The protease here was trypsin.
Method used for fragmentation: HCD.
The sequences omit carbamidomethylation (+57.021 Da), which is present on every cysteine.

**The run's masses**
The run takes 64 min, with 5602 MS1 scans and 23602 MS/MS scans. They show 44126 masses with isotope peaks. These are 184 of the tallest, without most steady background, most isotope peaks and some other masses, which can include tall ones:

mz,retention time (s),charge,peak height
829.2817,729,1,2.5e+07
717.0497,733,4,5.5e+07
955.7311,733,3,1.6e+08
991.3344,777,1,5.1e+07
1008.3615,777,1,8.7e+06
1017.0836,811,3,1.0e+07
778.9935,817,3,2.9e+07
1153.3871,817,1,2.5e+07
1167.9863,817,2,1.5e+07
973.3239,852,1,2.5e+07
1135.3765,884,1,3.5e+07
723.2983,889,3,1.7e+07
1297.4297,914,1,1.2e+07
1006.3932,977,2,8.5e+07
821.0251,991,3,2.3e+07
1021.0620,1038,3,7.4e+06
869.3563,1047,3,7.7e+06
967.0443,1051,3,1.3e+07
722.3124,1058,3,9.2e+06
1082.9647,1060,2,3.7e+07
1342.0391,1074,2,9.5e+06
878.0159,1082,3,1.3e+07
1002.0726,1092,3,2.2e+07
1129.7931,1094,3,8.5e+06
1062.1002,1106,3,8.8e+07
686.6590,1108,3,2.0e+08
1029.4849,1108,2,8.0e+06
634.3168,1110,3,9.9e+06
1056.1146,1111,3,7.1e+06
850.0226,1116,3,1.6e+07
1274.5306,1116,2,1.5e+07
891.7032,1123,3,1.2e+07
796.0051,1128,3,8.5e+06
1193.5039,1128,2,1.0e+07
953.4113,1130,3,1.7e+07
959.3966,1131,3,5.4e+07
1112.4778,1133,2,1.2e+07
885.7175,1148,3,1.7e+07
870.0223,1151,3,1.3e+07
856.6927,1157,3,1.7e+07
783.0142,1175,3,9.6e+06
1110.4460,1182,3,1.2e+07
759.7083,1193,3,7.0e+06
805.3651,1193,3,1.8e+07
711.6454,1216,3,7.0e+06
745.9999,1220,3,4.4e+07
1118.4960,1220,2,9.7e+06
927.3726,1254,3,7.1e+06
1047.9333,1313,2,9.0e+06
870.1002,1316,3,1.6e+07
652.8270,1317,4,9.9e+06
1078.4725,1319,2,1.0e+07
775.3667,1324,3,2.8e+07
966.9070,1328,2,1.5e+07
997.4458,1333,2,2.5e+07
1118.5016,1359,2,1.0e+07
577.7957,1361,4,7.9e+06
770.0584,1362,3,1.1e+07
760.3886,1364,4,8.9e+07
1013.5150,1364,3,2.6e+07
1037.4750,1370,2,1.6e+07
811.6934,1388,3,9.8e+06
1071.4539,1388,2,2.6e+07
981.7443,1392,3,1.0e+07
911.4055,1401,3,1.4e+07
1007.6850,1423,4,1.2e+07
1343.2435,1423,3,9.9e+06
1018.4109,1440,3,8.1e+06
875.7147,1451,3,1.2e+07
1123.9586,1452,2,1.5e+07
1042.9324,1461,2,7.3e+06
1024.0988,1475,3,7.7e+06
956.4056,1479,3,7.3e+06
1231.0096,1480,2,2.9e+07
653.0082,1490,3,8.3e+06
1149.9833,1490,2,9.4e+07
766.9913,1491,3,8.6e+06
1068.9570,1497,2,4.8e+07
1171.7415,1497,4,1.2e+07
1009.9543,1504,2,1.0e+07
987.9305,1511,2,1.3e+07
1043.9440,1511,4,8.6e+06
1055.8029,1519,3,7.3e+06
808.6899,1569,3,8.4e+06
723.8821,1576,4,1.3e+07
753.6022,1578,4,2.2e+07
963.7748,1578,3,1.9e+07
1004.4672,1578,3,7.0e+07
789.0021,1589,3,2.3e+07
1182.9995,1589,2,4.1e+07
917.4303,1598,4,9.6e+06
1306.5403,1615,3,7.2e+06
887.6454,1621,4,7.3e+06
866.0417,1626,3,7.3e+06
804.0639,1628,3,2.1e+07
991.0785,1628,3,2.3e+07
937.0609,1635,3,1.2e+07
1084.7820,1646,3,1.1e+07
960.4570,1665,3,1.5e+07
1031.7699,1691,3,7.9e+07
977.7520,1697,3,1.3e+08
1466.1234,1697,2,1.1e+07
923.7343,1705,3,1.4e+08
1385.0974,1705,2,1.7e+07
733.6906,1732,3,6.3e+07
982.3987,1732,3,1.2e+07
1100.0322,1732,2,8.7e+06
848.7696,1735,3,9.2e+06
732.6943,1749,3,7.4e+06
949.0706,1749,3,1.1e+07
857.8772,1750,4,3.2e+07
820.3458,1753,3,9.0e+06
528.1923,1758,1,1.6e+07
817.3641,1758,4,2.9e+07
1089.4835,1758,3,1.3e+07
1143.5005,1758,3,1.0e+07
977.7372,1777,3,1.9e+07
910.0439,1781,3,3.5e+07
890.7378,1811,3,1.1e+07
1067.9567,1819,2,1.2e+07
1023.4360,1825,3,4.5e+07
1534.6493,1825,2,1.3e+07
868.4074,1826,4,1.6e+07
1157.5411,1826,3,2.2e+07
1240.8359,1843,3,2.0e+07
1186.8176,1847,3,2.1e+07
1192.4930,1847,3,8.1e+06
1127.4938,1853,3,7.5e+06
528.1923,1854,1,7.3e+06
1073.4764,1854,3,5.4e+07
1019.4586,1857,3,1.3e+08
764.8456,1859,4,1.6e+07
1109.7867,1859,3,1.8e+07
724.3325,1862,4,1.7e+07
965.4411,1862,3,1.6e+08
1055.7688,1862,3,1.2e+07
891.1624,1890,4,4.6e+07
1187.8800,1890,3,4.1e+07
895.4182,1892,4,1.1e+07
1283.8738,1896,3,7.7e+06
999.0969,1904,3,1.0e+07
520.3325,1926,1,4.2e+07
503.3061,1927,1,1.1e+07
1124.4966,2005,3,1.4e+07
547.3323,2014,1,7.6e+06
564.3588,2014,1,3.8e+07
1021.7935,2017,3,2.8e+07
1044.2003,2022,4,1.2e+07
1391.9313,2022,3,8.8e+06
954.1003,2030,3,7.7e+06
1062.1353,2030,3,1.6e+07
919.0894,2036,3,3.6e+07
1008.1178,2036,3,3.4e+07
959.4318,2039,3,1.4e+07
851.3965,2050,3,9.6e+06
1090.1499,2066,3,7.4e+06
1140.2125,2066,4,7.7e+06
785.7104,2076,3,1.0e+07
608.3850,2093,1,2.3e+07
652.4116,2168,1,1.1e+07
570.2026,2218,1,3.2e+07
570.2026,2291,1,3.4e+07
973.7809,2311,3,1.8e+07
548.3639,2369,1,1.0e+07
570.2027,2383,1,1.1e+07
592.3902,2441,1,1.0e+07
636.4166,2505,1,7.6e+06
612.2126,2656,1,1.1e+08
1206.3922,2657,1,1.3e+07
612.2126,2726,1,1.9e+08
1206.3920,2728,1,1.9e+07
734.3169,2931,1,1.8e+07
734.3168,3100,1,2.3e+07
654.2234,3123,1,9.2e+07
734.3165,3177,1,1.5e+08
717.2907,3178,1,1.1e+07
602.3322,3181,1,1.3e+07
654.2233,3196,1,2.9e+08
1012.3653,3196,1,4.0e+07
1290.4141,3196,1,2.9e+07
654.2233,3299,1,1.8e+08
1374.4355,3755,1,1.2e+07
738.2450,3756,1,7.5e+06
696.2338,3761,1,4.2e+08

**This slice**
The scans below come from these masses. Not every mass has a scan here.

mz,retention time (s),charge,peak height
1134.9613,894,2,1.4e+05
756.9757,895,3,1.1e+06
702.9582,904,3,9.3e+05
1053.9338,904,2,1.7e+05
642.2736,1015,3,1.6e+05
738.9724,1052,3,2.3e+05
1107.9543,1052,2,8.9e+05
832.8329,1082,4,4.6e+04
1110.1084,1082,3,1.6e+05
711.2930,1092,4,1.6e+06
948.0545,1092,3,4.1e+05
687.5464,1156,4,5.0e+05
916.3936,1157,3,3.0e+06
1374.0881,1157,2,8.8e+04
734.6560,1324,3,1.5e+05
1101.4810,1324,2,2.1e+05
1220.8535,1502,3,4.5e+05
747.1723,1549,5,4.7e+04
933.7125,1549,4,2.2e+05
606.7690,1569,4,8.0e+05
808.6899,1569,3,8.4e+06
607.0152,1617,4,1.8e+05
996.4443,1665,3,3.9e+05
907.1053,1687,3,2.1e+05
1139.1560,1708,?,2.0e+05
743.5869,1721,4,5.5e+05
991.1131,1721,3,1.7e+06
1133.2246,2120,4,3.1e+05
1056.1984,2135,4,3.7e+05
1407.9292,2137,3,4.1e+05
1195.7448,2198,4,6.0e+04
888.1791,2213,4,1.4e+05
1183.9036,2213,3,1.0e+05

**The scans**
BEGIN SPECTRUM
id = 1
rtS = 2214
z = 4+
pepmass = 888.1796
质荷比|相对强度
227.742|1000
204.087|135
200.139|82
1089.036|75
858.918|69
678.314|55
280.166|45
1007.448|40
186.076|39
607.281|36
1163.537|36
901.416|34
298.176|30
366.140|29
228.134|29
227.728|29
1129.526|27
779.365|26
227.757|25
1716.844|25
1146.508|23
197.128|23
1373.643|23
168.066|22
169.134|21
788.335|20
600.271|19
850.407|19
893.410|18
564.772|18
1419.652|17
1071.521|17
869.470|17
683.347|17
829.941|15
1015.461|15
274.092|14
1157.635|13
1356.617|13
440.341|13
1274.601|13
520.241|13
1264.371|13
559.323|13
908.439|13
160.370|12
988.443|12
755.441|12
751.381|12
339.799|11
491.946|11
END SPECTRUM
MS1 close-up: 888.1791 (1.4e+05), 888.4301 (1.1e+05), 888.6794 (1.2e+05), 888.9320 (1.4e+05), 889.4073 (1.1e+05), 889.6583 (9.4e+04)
Peak annotations: y5 (520.241); y6 +S (607.281); y7 +A (678.314); y8 +T (779.365); y9 +N (893.410); y10 +N (1007.448); y12 +GV (1163.537); y15 +GAQ (1419.652); y18 +PSI (1716.844); y18++ (858.918); y22++ (1089.036); b2 +NI (228.134); b9 (901.416); b10 +N (1015.461); b14 (1373.643); y12-NH3 (1146.508); y18-NH3++ (850.407); b14-NH3 (1356.617); a2 (200.139); internal PVT-H2O (280.166); internal PVT (298.176)
Peptide matches:
* NIPGFNNSGNISSAPVTYPSIGAQGVNNTASGSNSR (90%)

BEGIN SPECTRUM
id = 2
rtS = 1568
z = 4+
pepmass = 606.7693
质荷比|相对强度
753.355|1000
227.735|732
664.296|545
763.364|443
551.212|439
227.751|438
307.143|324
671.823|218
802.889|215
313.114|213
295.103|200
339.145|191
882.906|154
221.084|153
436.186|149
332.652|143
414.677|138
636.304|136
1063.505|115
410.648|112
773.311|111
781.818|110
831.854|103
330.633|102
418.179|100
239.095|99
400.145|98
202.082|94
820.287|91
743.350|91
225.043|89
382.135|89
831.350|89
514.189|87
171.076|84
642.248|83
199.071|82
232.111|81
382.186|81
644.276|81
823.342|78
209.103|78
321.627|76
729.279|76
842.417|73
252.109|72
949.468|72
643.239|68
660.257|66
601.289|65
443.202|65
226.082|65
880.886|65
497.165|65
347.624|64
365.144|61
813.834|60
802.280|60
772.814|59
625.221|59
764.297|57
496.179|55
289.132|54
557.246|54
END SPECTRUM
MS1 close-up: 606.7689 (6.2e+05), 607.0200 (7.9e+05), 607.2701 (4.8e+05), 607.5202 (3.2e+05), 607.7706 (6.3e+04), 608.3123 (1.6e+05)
Peak annotations: y2 +CK (307.143); y3 +E (436.186); y4 +D (551.212); y5 +I (664.296); y5++ (332.652); y6 +V (763.364); y6++ (382.186); y8 +SV (949.468); y9 +N (1063.505); y11++ +AH (636.304); y12++ +A (671.823); y13++ +Y (753.355); y14++ +V (802.889); y15++ +C (882.906); b6 (660.257); b7 +C (820.287); b14++ (781.818); b15++ +V (831.350); b16++ +V (880.886); y2-H2O (289.132); y3-H2O (418.179); b2-H2O (199.071); b3-H2O (313.114); b4-H2O (400.145); b5-H2O (514.189); b6-H2O (642.248); b7-H2O (802.280); b14-H2O++ (772.814); b14-NH3++ (773.311); internal SN (202.082); internal AH (209.103); internal HN (252.109); internal YAAH (443.202); b15++ 13C (831.854)
Peptide matches:
* ESNSNQCVYAAHNSVVIDECK (99%)

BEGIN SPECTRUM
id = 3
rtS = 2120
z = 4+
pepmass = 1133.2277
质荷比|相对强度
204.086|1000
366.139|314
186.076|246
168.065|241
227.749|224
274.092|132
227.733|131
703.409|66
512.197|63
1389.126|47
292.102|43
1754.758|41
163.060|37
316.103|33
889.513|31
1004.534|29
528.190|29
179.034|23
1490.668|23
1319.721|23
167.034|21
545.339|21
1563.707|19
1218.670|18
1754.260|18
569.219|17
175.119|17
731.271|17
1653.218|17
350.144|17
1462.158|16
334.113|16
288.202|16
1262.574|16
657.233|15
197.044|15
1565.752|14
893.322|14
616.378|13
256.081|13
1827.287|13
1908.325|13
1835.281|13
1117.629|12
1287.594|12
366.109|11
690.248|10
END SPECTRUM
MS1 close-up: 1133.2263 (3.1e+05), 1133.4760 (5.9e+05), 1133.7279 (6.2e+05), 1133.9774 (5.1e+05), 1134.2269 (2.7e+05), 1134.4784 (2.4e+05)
Peak annotations: y1 +R (175.119); y2 +L (288.202); y5 +SAV (545.339); y6 +A (616.378); y7 +S (703.409); y9 +SV (889.513); y10 +D (1004.534); y11 +L (1117.629); y12 +T (1218.670); y13 +T (1319.721); HexNAc-2H2O (168.065); HexNAc-H2O (186.076); HexNAc (204.086); HexHexNAc (366.139); HexHexNAcFuc (512.197); Hex2HexNAc (528.190); Y0++ (1287.594); Y1++ (1389.126); Y1+Fuc++ (1462.158); Y2++ (1490.668); Y2+Fuc++ (1563.707)
Peptide matches:
* DEDGGTYTCAANTTLDSVSASAVLR with an N-glycan of about 1956 Da, composition not settled (90%)

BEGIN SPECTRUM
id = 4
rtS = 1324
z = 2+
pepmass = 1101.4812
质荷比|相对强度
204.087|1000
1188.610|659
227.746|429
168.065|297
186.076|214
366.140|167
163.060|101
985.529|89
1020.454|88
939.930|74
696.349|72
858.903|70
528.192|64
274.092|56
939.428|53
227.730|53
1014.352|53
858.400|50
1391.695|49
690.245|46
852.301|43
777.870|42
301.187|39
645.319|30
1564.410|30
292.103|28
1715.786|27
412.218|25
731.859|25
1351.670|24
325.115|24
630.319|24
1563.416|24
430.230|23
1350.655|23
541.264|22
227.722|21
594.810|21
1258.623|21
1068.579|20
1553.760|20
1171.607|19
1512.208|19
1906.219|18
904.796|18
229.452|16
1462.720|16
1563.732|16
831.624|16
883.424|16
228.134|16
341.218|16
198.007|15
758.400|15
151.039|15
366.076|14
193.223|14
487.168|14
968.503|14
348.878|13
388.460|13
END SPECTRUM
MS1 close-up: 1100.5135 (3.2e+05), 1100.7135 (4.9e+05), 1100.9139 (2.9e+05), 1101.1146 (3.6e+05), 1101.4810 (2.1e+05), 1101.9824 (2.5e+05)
Peak annotations: y3 +GPK (301.187); y4 +E (430.230); y6 +SQ (645.319); y7 +I (758.400); b2 +LN (228.134); b3 +I (341.218); y4-H2O (412.218); y5-NH3 (541.264); HexNAc-2H2O (168.065); HexNAc-H2O (186.076); HexNAc (204.087); HexHexNAc (366.140); Hex2HexNAc (528.192); Y1++ (594.810); Y2++ (696.349); Y4++ (858.400); Y5++ (939.428); Y0 (985.529); Y1 (1188.610); Y2 (1391.695); Y4 (1715.786); Y4++ 13C (858.903); Y5++ 13C (939.930)
Peptide matches:
* LNISQEGPK with an N-glycan of about 1216 Da, composition not settled (90%)

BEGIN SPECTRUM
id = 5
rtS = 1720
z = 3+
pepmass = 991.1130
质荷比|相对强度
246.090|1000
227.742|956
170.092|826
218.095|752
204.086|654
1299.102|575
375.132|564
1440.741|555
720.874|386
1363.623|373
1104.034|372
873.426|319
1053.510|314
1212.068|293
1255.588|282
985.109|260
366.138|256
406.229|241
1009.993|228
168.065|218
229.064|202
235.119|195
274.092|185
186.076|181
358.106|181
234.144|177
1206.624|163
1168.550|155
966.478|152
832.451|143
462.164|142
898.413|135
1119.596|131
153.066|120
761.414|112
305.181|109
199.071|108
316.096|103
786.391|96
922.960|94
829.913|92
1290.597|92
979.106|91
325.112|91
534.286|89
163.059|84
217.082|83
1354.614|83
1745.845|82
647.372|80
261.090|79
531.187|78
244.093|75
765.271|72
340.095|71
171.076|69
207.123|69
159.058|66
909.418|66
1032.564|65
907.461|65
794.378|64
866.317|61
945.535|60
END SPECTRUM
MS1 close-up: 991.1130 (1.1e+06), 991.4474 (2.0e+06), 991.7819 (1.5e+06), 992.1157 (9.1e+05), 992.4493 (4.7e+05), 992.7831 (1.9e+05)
Peak annotations: y2 +SK (234.144); y3 +A (305.181); y4 +T (406.229); y5 +Q (534.286); y6 +L (647.372); y7 +N (761.414); y8 +A (832.451); y9 +I (945.535); y10 +S (1032.564); y11 +S (1119.596); y12 +S (1206.624); y14 +PH (1440.741); y14++ (720.874); y15++ +M (786.391); y16++ +S (829.913); y17 +S (1745.845); y17++ (873.426); y18++ +V (922.960); y19++ +S (966.478); y20++ +S (1009.993); y21++ +S (1053.510); y22++ +T (1104.034); y23++ +E (1168.550); y24++ +S (1212.068); y25++ +S (1255.588); y26++ +S (1299.102); y27++ +E (1363.623); y27+++ (909.418); b2 +NM (246.090); b3 +E (375.132); b4 +S (462.164); b7 +SSE (765.271); b8 +T (866.317); y26-NH3++ (1290.597); y27-H2O++ (1354.614); b2-NH3 (229.064); b3-NH3 (358.106); b5-H2O (531.187); a2 (218.095); precursor-H2O+++ (985.109); internal ES-H2O (199.071); internal PH-CO (207.123); internal ES (217.082); internal PH (235.119); internal ME (261.090)
Peptide matches:
* NMESSSETSSSVSSMPHSSSIANLQTASK (99%)

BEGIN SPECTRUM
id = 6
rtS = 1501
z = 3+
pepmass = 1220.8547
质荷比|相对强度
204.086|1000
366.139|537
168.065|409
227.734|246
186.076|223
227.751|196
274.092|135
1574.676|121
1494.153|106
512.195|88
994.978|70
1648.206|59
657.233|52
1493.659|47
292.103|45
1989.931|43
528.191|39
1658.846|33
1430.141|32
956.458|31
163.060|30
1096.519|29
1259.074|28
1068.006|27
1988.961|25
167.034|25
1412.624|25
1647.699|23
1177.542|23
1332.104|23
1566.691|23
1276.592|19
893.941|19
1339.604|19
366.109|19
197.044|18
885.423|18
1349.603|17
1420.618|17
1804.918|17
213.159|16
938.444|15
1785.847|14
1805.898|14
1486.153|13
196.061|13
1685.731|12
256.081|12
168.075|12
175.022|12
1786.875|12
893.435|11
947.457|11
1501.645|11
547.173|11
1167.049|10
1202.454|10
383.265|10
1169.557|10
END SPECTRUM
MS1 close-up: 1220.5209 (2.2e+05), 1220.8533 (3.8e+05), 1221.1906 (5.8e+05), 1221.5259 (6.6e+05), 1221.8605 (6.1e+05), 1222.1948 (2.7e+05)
Peak annotations: b13 (1501.645); b15 +PS (1685.731); b24++ (1339.604); HexNAc-2H2O (168.065); HexNAc-H2O (186.076); HexNAc (204.086); HexHexNAc (366.139); HexHexNAcFuc (512.195); Hex2HexNAc (528.191); Y1++ (1493.659); Y1+Fuc++ (1566.691); Y1++ 13C (1494.153)
Peptide matches:
* YANDSVYANWMVSPSAAKLMDTFDS, glycosylated (about 876 Da of glycan, composition uncertain), taking the precursor as the M+1 isotope peak (90%)

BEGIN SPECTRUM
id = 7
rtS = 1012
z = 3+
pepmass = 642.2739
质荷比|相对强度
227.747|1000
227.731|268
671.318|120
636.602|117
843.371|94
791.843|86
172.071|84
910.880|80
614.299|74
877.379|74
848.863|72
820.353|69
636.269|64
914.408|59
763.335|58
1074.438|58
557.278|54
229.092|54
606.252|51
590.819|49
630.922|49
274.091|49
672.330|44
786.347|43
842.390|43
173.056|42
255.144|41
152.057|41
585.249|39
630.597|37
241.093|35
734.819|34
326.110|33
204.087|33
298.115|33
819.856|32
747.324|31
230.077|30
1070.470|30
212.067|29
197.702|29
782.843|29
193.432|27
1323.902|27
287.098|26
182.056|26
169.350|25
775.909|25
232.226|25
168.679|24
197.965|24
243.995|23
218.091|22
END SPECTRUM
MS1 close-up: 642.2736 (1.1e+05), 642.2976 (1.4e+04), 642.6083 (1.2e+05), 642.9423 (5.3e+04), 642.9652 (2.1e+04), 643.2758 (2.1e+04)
Peak annotations: y7 (557.278); y8 +G (614.299); y9 +G (671.318); y10 +N[+0.9840] (786.347); y11 +G (843.371); y12 +A (914.408); y13 +C (1074.438); y14++ +H (606.252); y17++ +SGL (734.819); y18++ +G (763.335); y19++ +G (791.843); y20++ +G (820.353); y21++ +G (848.863); y22++ +G (877.379); y22+++ (585.249); b2 +NG (172.071); b3 +G (229.092); y2-NH3 (255.144); y19-H2O++ (782.843); b3-NH3 (212.067); b5-NH3 (326.110); precursor-H2O+++ (636.269); precursor-NH3+++ (636.602); internal GN[+0.9840]G (230.077); internal GN[+0.9840]GG (287.098)
Peptide matches:
* NGGGGGGSGLHCAGN[+0.9840]GGGGGGGPR (99%)

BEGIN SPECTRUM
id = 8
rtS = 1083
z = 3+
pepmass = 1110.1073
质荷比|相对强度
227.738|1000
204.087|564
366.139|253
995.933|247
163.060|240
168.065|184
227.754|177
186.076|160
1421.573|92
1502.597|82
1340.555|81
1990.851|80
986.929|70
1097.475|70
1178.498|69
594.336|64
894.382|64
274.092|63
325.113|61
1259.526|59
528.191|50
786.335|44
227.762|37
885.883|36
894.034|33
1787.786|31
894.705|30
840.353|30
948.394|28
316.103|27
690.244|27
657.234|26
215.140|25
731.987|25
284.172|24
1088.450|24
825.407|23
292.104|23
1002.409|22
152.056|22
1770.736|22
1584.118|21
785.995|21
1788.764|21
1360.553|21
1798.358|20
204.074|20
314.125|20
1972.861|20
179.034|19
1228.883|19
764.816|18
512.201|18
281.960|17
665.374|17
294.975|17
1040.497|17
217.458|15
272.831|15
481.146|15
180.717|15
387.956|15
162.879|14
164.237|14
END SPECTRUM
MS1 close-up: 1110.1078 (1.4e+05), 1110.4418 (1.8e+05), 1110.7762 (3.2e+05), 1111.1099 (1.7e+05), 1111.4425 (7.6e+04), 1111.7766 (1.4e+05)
Peak annotations: y2 +HK (284.172); y5 +PNV (594.336); y6 +A (665.374); y7 +C (825.407); y9 +SQ (1040.497); y14-NH3++ (764.816); a2 (215.140); HexNAc-2H2O (168.065); HexNAc-H2O (186.076); HexNAc (204.087); HexHexNAc (366.139); Hex2HexNAc (528.191); Y2+++ (731.987); Y3+++ (785.995); Y5+++ (894.034); Y1++ (995.933); Y2++ (1097.475); Y3++ (1178.498); Y4++ (1259.526); Y5++ (1340.555); Y0 (1787.786); Y1 (1990.851); Y3+++ 13C (786.335)
Peptide matches:
* EICSGNSSQCAPNVHK carrying about 1541 Da of N-glycan of unsettled composition (90%)

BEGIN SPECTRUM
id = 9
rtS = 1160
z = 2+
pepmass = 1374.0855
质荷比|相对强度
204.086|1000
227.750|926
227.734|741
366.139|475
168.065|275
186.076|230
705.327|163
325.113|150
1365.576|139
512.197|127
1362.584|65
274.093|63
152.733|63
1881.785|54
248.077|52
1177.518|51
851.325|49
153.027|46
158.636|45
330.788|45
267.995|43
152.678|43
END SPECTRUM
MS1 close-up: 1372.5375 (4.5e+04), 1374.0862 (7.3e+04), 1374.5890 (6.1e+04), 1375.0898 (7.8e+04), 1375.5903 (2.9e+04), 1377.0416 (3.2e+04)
Peak annotations: y8 (705.327); y12 (1177.518); y14 +GQ (1362.584); y18 (1881.785); precursor-NH3++ (1365.576)
Peptide matches:
* QSSYGQQSYNNQGQQNTESSGGQGGR (60%)

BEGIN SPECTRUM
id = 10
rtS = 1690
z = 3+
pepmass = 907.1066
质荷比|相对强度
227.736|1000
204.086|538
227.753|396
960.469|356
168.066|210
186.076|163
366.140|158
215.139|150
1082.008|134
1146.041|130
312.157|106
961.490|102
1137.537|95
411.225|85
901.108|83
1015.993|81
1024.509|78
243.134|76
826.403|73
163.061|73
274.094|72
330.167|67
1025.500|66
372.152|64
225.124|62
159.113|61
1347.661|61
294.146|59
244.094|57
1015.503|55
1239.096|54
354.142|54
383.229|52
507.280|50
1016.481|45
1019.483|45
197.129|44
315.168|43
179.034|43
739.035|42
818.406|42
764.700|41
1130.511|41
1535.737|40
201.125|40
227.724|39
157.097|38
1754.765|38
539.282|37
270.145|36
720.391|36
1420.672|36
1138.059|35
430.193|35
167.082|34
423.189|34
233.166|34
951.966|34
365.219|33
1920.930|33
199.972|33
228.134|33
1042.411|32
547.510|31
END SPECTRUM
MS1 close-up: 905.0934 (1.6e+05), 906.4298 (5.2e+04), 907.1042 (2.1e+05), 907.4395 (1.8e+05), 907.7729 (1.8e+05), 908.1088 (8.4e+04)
Peak annotations: y5 (507.280); y8 +SSH (818.406); y10 +NS (1019.483); y13 +SLQ (1347.661); y15 +ST (1535.737); y19++ (960.469); y20++ +Q (1024.509); y21++ +D (1082.008); y22++ +Q (1146.041); y24++ +SV (1239.096); y24+++ (826.403); b2 +EL (243.134); b3 +S (330.167); y2-NH3 (201.125); y11-NH3 (1130.511); y19-NH3++ (951.966); y20-H2O++ (1015.503); y20-NH3++ (1015.993); y22-NH3++ (1137.537); b2-H2O (225.124); b3-H2O (312.157); b4-H2O (411.225); b5-H2O (539.282); a2 (215.139); precursor-H2O+++ (901.108); internal SVQ (315.168); internal QDQ (372.152); internal SVQD (430.193)
Peptide matches:
* ELSVQDQPSLSSTSLQNSSSHTTSAK (90%)

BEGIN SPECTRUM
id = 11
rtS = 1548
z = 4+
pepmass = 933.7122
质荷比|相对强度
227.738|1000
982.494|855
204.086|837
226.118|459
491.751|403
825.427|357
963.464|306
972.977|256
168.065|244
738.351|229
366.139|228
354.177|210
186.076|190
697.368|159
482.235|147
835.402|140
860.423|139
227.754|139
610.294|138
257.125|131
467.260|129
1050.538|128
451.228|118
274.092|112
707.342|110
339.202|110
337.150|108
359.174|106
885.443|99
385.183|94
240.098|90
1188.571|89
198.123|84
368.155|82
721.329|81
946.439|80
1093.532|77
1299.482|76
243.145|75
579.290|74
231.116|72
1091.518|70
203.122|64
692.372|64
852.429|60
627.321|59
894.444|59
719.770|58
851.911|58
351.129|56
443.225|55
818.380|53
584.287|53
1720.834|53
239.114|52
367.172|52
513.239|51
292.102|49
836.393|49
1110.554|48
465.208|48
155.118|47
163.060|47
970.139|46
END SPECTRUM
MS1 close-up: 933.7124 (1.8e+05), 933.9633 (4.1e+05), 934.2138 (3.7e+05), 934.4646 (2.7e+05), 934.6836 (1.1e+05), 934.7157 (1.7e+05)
Peak annotations: y7 (885.443); y7++ (443.225); y8 +P (982.494); y8++ (491.751); y9 +Q (1110.554); y14++ (860.423); y16++ +PQ (972.977); b2 +VM (231.116); b3 +Q (359.174); b5 +PQ (584.287); b6 +L (697.368); b7 +Q (825.427); b9 +PQ (1050.538); y9-NH3 (1093.532); y14-NH3++ (851.911); a2 (203.122); internal PQL (339.202); internal QPQ (354.177); internal QQQ (385.183); internal QPQP (451.228); internal QPQL (467.260); internal QPQQ (482.235); internal QQQQ (513.239); internal PQPQQ (579.290); internal PQQQQ (610.294); internal PQLQPQ (692.372); internal PQPQQQ (707.342); internal PQQQQQ (738.351)
Peptide matches:
* VMQPQLQPQPQQQQQPQPQQQQQPPQQEQQK (90%)

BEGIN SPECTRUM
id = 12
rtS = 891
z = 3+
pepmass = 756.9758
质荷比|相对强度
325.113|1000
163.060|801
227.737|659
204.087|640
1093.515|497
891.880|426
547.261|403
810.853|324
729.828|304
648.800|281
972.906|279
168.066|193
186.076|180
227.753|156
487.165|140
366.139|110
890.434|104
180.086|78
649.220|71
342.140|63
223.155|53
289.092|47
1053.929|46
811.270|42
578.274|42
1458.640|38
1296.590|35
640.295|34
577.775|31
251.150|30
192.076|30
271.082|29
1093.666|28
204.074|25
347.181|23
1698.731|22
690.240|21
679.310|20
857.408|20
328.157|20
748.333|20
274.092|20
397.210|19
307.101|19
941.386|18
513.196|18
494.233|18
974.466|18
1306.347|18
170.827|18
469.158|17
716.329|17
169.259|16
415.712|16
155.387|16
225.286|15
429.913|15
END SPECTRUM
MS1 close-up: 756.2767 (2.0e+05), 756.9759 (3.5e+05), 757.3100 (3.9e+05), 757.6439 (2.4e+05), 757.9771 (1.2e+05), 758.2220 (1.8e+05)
Peak annotations: y3 +SYK (397.210); y5 +NE (640.295); b2 +HI (251.150); b4 +NE (494.233); b3-H2O (347.181); a2 (223.155); HexNAc-2H2O (168.066); HexNAc-H2O (186.076); HexNAc (204.087); HexHexNAc (366.139); Y1++ (547.261); Y2++ (648.800); Y3++ (729.828); Y4++ (810.853); Y0 (890.434); Y5++ (891.880); Y1 (1093.515); Y2 (1296.590); Y3 (1458.640)
Peptide matches:
* HIN[+1378.4757]ESYK (90%)

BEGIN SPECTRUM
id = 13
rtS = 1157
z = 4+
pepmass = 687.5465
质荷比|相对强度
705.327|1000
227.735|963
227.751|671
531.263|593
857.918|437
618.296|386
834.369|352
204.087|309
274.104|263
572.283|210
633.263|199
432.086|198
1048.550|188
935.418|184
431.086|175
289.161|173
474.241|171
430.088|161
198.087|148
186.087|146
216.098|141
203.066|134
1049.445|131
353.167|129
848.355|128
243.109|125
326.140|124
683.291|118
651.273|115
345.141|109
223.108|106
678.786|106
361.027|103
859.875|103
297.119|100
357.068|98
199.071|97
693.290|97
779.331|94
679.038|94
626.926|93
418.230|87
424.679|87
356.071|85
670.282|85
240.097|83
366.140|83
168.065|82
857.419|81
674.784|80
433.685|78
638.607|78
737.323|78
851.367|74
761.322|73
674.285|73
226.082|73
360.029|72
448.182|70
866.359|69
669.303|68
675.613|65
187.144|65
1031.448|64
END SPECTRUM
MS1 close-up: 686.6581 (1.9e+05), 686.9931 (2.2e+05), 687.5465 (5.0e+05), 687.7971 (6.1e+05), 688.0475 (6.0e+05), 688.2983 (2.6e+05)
Peak annotations: y3 +GGR (289.161); y5 +GQ (474.241); y6 +G (531.263); y7 +S (618.296); y8 +S (705.327); y8++ (353.167); y9 +E (834.369); y10 +T (935.418); y17++ (859.875); b2 +QS (216.098); b6 (651.273); b7 +Q (779.331); b8 +S (866.359); y11-H2O (1031.448); y15-NH3++ (737.323); y17-NH3++ (851.367); b2-H2O (198.087); b2-NH3 (199.071); b4-H2O (448.182); b6-H2O (633.263); b7-H2O (761.322); b8-H2O (848.355); precursor-NH3++++ (683.291); internal GQ (186.087); internal NQ (243.109); internal NTE (345.141)
Peptide matches:
* QSSYGQQSYNNQGQQNTESSGGQGGR (99%)

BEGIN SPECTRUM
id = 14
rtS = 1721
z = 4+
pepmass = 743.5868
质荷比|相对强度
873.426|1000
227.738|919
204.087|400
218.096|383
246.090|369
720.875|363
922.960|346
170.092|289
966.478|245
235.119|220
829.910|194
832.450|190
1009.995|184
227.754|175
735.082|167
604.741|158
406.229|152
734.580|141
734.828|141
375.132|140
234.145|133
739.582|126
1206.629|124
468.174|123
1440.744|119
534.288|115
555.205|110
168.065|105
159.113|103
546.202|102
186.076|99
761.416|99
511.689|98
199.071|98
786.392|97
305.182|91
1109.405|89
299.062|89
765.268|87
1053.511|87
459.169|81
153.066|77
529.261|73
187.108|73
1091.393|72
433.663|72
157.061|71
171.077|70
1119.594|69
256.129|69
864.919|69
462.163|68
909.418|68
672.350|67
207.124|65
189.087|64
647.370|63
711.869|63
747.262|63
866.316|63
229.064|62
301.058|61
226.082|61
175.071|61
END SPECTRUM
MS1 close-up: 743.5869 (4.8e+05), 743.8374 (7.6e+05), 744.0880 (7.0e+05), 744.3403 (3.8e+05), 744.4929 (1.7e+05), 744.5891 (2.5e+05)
Same neutral mass as scan 5, in a different charge state and at about the same time. Recurring here: scan 5's y15++, y16++, y17++, y18++, y19++, y20++, y21++ and y27+++.
Peak annotations: y2 +SK (234.145); y3 +A (305.182); y4 +T (406.229); y5 +Q (534.288); y6 +L (647.370); y7 +N (761.416); y8 +A (832.450); y11 +SSI (1119.594); y12 +S (1206.629); y13++ +H (672.350); y14 +P (1440.744); y14++ (720.875); y15++ +M (786.392); y16++ +S (829.910); y17++ +S (873.426); y18++ +V (922.960); y19++ +S (966.478); y20++ +S (1009.995); y21++ +S (1053.511); y27+++ (909.418); b2 +NM (246.090); b3 +E (375.132); b4 +S (462.163); b7 +SSE (765.268); b8 +T (866.316); y14-H2O++ (711.869); y17-NH3++ (864.919); b2-NH3 (229.064); b7-H2O (747.262); b11-H2O (1109.405); a2 (218.096); internal SS-H2O (157.061); internal SV-CO (159.113); internal TS-H2O (171.077); internal SS (175.071); internal SV (187.108); internal TS (189.087); internal PH-CO (207.124); internal PH (235.119)
Peptide matches:
* NMESSSETSSSVSSMPHSSSIANLQTASK (99%)

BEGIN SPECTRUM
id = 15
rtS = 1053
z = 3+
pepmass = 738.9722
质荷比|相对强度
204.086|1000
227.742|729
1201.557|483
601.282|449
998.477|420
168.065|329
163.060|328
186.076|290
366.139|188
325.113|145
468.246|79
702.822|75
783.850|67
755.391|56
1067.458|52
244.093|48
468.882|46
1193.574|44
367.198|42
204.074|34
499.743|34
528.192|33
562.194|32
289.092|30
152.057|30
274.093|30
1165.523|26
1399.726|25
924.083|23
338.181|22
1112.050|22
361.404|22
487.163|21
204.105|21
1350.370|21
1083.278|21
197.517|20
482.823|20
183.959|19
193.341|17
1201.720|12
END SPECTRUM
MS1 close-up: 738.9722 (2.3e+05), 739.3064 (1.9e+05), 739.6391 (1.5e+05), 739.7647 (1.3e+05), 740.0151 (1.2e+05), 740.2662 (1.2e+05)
Peak annotations: y3 +GYK (367.198); y4 +T (468.246); y7 +STV (755.391); b2 +NE (244.093); HexNAc-2H2O (168.065); HexNAc-H2O (186.076); HexNAc (204.086); HexHexNAc (366.139); Y2+++ (468.882); Y0++ (499.743); Hex2HexNAc (528.192); Y1++ (601.282); Y2++ (702.822); Y3++ (783.850); Y0 (998.477); Y1 (1201.557)
Peptide matches:
* N[+1216.4229]ESTVTGYK (90%)

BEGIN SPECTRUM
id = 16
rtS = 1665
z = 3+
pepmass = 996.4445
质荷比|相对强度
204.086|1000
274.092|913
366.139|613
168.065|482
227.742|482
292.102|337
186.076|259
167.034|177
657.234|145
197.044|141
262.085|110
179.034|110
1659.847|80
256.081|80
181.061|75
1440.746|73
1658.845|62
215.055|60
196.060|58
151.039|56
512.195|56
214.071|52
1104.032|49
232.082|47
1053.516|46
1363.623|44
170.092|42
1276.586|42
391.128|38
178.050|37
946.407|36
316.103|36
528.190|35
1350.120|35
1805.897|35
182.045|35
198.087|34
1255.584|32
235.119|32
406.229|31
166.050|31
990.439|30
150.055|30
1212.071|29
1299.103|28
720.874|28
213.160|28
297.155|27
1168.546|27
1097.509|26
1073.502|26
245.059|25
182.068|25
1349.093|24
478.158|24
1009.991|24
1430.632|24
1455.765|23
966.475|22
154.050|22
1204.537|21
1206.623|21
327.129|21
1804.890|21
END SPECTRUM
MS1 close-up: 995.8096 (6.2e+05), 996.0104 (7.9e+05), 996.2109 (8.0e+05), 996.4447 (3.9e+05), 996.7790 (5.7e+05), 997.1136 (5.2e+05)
Against scan 14, this peptide measures about 15.99 Da heavier. Recurring here: scan 14's y4, y12, y14, y14++, y19++, y20++ and y21++. Moved by the same mass: scan 14's b2 to 262.085, b3 to 391.128, b4 to 478.158.
Peak annotations: y4 (406.229); y12 (1206.623); y14 +PH (1440.746); y14++ (720.874); y19++ (966.475); y20++ +S (1009.991); y21++ +S (1053.516); y22++ +T (1104.032); y23++ +E (1168.546); y24++ +S (1212.071); y25++ +S (1255.584); y26++ +S (1299.103); y27++ +E (1363.623); b2 +NM[+15.9949] (262.085); b3 +E (391.128); b4 +S (478.158); b2-CH4SO (198.087); b2-NH3 (245.059); b3-CH4SO (327.129); precursor-H2O+++ (990.439)
Peptide matches:
* NM[+15.9949]ESSSETSSSVSSMPHSSSIANLQTASK (90%)

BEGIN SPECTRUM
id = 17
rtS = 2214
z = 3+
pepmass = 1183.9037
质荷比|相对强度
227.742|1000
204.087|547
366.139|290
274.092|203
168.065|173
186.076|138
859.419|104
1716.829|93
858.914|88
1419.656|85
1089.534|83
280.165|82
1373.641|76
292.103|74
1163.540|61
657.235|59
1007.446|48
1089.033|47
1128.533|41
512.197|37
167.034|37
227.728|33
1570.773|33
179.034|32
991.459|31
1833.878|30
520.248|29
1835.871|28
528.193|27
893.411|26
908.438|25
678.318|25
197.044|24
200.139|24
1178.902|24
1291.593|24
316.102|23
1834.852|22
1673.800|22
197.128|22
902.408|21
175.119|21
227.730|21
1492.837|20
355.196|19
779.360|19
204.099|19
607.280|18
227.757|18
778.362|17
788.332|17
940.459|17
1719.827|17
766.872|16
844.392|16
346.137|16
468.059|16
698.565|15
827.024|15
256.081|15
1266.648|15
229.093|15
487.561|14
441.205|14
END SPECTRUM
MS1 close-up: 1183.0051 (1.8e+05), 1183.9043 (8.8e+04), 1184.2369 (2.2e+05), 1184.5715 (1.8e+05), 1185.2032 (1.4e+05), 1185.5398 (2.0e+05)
The same neutral mass as scan 1, in a different charge state and at about the same time. Shared peaks include scan 1's y8, y9, y10, y12, y15, y18, y18++ and y22++.
Peak annotations: y1 +R (175.119); y5 (520.248); y6 +S (607.280); y7 +A (678.318); y8 +T (779.360); y9 +N (893.411); y10 +N (1007.446); y12 +GV (1163.540); y13 +Q (1291.593); y15 +GA (1419.656); y16++ +I (766.872); y18 +PS (1716.829); y18++ (858.914); y19++ +Y (940.459); y22++ +PVT (1089.033); b8 (844.392); b11 +GNI (1128.533); b14 +SSA (1373.641); b18 (1833.878); a2 (200.139); y18++ 13C (859.419); y22++ 13C (1089.534)
Peptide matches:
* NIPGFNNSGNISSAPVTYPSIGAQGVNNTASGSNSR (90%)

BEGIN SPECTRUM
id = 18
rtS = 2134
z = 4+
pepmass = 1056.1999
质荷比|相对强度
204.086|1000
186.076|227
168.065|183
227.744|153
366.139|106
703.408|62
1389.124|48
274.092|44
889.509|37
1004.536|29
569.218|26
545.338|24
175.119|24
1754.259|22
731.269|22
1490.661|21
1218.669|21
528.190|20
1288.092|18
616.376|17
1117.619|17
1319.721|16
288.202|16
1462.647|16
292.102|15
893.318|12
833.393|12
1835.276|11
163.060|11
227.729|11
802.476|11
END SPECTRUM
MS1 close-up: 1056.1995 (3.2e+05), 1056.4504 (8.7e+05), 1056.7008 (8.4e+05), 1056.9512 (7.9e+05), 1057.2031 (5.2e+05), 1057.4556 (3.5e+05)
Peak annotations: y1 +R (175.119); y2 +L (288.202); y5 +SAV (545.338); y6 +A (616.376); y7 +S (703.408); y8 +V (802.476); y9 +S (889.509); y10 +D (1004.536); y11 +L (1117.619); y12 +T (1218.669); y13 +T (1319.721); HexNAc-2H2O (168.065); HexNAc-H2O (186.076); HexNAc (204.086); HexHexNAc (366.139); Hex2HexNAc (528.190); Y1++ (1389.124); Y2++ (1490.661)
Peptide matches:
* DEDGGTYTCAANTTLDSVSASAVLR with an N-glycan of about 1648 Da, composition not settled (90%)

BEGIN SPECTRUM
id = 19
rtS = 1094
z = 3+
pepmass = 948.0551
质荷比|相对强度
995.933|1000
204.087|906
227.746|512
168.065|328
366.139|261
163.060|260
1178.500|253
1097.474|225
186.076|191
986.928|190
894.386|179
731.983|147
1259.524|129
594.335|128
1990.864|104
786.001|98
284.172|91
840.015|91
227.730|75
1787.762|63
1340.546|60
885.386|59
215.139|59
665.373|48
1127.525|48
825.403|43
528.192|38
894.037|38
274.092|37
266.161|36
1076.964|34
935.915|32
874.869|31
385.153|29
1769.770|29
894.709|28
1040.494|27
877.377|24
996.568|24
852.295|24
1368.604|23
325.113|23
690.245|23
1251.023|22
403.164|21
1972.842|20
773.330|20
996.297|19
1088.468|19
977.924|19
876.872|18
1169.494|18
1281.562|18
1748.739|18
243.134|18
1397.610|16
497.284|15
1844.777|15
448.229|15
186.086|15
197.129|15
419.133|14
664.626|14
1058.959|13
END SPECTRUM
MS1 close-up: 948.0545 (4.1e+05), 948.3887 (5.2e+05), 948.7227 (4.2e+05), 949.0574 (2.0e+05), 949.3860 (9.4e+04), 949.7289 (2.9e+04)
Peak annotations: y2 +HK (284.172); y4 +NV (497.284); y5 +P (594.335); y6 +A (665.373); y7 +C (825.403); y9 +SQ (1040.494); y10 +S (1127.525); y14++ (773.330); b2 +EI (243.134); b3 +C (403.164); y2-H2O (266.161); y12-NH3 (1281.562); y13-NH3 (1368.604); b3-H2O (385.153); a2 (215.139); HexNAc-2H2O (168.065); HexNAc-H2O (186.076); HexNAc (204.087); HexHexNAc (366.139); Hex2HexNAc (528.192); Y2+++ (731.983); Y3+++ (786.001); Y4+++ (840.015); Y5+++ (894.037); Y0++ (894.386); Y1++ (995.933); Y2++ (1097.474); Y3++ (1178.500); Y4++ (1259.524); Y5++ (1340.546); Y1 (1990.864); internal CSGN (419.133); internal PNVH (448.229)
Peptide matches:
* EICSGN[+1054.3700]SSQCAPNVHK (90%)

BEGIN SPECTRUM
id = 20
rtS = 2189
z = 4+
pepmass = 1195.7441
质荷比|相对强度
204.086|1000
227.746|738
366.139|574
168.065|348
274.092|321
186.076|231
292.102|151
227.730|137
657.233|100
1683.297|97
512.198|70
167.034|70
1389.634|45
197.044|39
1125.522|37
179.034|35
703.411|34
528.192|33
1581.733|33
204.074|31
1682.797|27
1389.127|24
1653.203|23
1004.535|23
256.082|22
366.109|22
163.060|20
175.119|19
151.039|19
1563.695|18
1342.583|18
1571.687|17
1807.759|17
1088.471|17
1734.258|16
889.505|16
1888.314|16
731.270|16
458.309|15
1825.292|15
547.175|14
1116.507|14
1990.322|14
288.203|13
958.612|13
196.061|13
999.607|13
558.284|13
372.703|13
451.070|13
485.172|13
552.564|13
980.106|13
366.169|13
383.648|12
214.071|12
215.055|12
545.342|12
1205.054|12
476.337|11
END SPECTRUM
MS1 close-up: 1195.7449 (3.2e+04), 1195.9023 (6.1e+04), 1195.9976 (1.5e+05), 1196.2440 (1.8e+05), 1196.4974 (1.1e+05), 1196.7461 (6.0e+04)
Peak annotations: y1 +R (175.119); y2 +L (288.203); y4 +AV (458.309); y5 +S (545.342); y7 +SA (703.411); y9 +SV (889.505); y10 +D (1004.535); HexNAc-2H2O (168.065); HexNAc-H2O (186.076); HexNAc (204.086); NeuAc-H2O (274.092); NeuAc (292.102); HexHexNAc (366.139); HexHexNAcFuc (512.198); Hex2HexNAc (528.192); HexHexNAcNeuAc (657.233); Y1++ (1389.127); Y2+Fuc++ (1563.695); Y3++ (1571.687); Y1++ 13C (1389.634)
Peptide matches:
* DEDGGTYTCAANTTLDSVSASAVLR carrying about 2206 Da of N-glycan of unsettled composition (90%)

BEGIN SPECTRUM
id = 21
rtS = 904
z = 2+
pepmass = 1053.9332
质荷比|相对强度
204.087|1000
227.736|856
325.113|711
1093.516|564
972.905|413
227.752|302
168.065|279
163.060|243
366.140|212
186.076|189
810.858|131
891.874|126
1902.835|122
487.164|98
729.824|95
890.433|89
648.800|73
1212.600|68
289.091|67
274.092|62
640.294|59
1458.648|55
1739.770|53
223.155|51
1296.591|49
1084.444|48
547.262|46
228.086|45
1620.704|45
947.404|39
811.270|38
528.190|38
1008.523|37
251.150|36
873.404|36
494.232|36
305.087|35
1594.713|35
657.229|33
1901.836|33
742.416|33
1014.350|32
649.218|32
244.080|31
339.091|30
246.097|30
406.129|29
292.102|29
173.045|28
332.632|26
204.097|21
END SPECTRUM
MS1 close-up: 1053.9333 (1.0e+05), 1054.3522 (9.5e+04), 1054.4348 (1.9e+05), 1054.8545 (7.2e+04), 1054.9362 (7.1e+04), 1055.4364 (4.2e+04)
Peak annotations: y5 (640.294); b2 +HI (251.150); b4 +NE (494.232); a2 (223.155); HexNAc-2H2O (168.065); HexNAc-H2O (186.076); HexNAc (204.087); HexHexNAc (366.140); Hex2HexNAc (528.190); Y1++ (547.262); Y2++ (648.800); Y3++ (729.824); Y4++ (810.858); Y0 (890.433); Y5++ (891.874); Y1 (1093.516); Y2 (1296.591); Y3 (1458.648); Y4 (1620.704)
Peptide matches:
* HINESYK plus an N-glycan near 1216 Da; its composition is open (90%)

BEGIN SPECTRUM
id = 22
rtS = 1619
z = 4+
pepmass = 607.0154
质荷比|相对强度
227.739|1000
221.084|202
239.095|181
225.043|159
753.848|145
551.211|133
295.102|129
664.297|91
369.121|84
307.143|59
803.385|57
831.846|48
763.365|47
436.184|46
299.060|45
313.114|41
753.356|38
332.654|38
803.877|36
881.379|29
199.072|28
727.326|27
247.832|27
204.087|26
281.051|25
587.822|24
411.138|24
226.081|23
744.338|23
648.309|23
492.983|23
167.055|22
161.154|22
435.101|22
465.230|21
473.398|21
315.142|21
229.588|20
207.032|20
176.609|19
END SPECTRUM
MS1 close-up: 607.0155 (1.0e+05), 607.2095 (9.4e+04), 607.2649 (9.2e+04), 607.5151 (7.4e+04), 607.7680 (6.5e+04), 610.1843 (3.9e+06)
Relative to scan 2, the neutral mass is about 0.98 Da heavier. Recurring here: that scan's y2, y3, y4, y5, y5++ and y6. Shifted by that mass, divided by the ion's charge: that scan's b15++ to 831.846, b16++ to 881.379, y13++ to 753.848, y14++ to 803.385.
Peak annotations: y2 +CK (307.143); y3 +E (436.184); y4 +D (551.211); y5 +I (664.297); y5++ (332.654); y6 +V (763.365); y13++ (753.848); y14++ +V (803.385); b15++ (831.846); b16++ +V (881.379); b2-H2O (199.072); b3-H2O (313.114)
Peptide matches:
* ESNSNQCVYAAHN[+0.9840]SVVIDECK (65%)
* ESNSN[+0.9840]QCVYAAHNSVVIDECK (10%)

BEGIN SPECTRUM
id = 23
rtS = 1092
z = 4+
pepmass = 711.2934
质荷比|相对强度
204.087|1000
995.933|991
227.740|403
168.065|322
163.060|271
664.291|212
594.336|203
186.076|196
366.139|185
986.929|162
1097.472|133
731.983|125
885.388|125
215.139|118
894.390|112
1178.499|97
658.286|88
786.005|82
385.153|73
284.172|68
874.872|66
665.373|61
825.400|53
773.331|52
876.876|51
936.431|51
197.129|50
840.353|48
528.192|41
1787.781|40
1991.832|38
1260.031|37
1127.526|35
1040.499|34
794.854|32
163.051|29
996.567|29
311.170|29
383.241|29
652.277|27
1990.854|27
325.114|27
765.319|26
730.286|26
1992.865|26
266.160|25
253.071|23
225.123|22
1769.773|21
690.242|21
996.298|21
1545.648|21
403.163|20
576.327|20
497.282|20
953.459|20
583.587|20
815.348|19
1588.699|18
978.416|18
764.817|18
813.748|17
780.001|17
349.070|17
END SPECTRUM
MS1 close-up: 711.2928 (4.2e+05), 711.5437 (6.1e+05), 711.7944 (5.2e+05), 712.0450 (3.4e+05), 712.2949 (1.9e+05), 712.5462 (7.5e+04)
Peak annotations: y2 +HK (284.172); y3 +V (383.241); y4 +N (497.282); y5 +P (594.336); y6 +A (665.373); y7 +C (825.400); y8 +Q (953.459); y9 +S (1040.499); y10 +S (1127.526); y14 (1545.648); y14++ (773.331); b3 +EIC (403.163); y2-H2O (266.160); y8-NH3 (936.431); y14-NH3++ (764.817); b2-H2O (225.123); b3-H2O (385.153); b7-H2O (730.286); a2 (215.139); HexNAc-2H2O (168.065); HexNAc-H2O (186.076); HexNAc (204.087); HexHexNAc (366.139); Hex2HexNAc (528.192); Y1+++ (664.291); Y2+++ (731.983); Y3+++ (786.005); Y0++ (894.390); Y1++ (995.933); Y2++ (1097.472); Y3++ (1178.499); Y0 (1787.781); Y1 (1990.854); internal PNV (311.170); y14-NH3++ 13C (765.319)
Peptide matches:
* EICSGN[+1054.3700]SSQCAPNVHK (90%)

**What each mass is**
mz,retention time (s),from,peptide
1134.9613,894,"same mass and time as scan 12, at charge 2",HIN[+1378.4757]ESYK
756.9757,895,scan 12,HIN[+1378.4757]ESYK
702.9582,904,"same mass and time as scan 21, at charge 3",HINESYK carrying about 1216 Da of N-glycan of unsettled composition
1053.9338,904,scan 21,"HINESYK, glycosylated (about 1216 Da of glycan, composition uncertain)"
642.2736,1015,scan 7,NGGGGGGSGLHCAGN[+0.9840]GGGGGGGPR
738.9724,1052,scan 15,N[+1216.4229]ESTVTGYK
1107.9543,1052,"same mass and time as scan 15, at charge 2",N[+1216.4229]ESTVTGYK
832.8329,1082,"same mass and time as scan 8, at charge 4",EICSGNSSQCAPNVHK plus an N-glycan near 1541 Da; its composition is open
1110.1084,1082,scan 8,"EICSGNSSQCAPNVHK, glycosylated (about 1541 Da of glycan, composition uncertain)"
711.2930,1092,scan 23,EICSGN[+1054.3700]SSQCAPNVHK
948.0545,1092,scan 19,EICSGN[+1054.3700]SSQCAPNVHK
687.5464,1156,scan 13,QSSYGQQSYNNQGQQNTESSGGQGGR
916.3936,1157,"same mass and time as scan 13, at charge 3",QSSYGQQSYNNQGQQNTESSGGQGGR
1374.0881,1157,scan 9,QSSYGQQSYNNQGQQNTESSGGQGGR (uncertain)
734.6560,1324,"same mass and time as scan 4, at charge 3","LNISQEGPK, glycosylated (about 1216 Da of glycan, composition uncertain)"
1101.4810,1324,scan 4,LNISQEGPK carrying about 1216 Da of N-glycan of unsettled composition
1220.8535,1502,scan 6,"YANDSVYANWMVSPSAAKLMDTFDS plus an N-glycan near 876 Da; its composition is open, taking the precursor as the M+1 isotope peak"
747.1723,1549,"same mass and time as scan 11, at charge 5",VMQPQLQPQPQQQQQPQPQQQQQPPQQEQQK
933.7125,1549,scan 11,VMQPQLQPQPQQQQQPQPQQQQQPPQQEQQK
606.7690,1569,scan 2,ESNSNQCVYAAHNSVVIDECK
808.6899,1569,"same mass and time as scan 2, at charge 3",ESNSNQCVYAAHNSVVIDECK
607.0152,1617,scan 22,ESNSNQCVYAAHN[+0.9840]SVVIDECK (uncertain)
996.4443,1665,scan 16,NM[+15.9949]ESSSETSSSVSSMPHSSSIANLQTASK
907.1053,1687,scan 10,ELSVQDQPSLSSTSLQNSSSHTTSAK
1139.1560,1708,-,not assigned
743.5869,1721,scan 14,NMESSSETSSSVSSMPHSSSIANLQTASK
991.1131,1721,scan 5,NMESSSETSSSVSSMPHSSSIANLQTASK
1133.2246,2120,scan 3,"DEDGGTYTCAANTTLDSVSASAVLR, glycosylated (about 1956 Da of glycan, composition uncertain)"
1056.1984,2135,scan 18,DEDGGTYTCAANTTLDSVSASAVLR plus an N-glycan near 1648 Da; its composition is open
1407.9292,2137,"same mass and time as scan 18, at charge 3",DEDGGTYTCAANTTLDSVSASAVLR plus an N-glycan near 1648 Da; its composition is open
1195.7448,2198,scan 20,"DEDGGTYTCAANTTLDSVSASAVLR with an N-glycan of about 2206 Da, composition not settled"
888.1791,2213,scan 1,NIPGFNNSGNISSAPVTYPSIGAQGVNNTASGSNSR
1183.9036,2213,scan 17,NIPGFNNSGNISSAPVTYPSIGAQGVNNTASGSNSR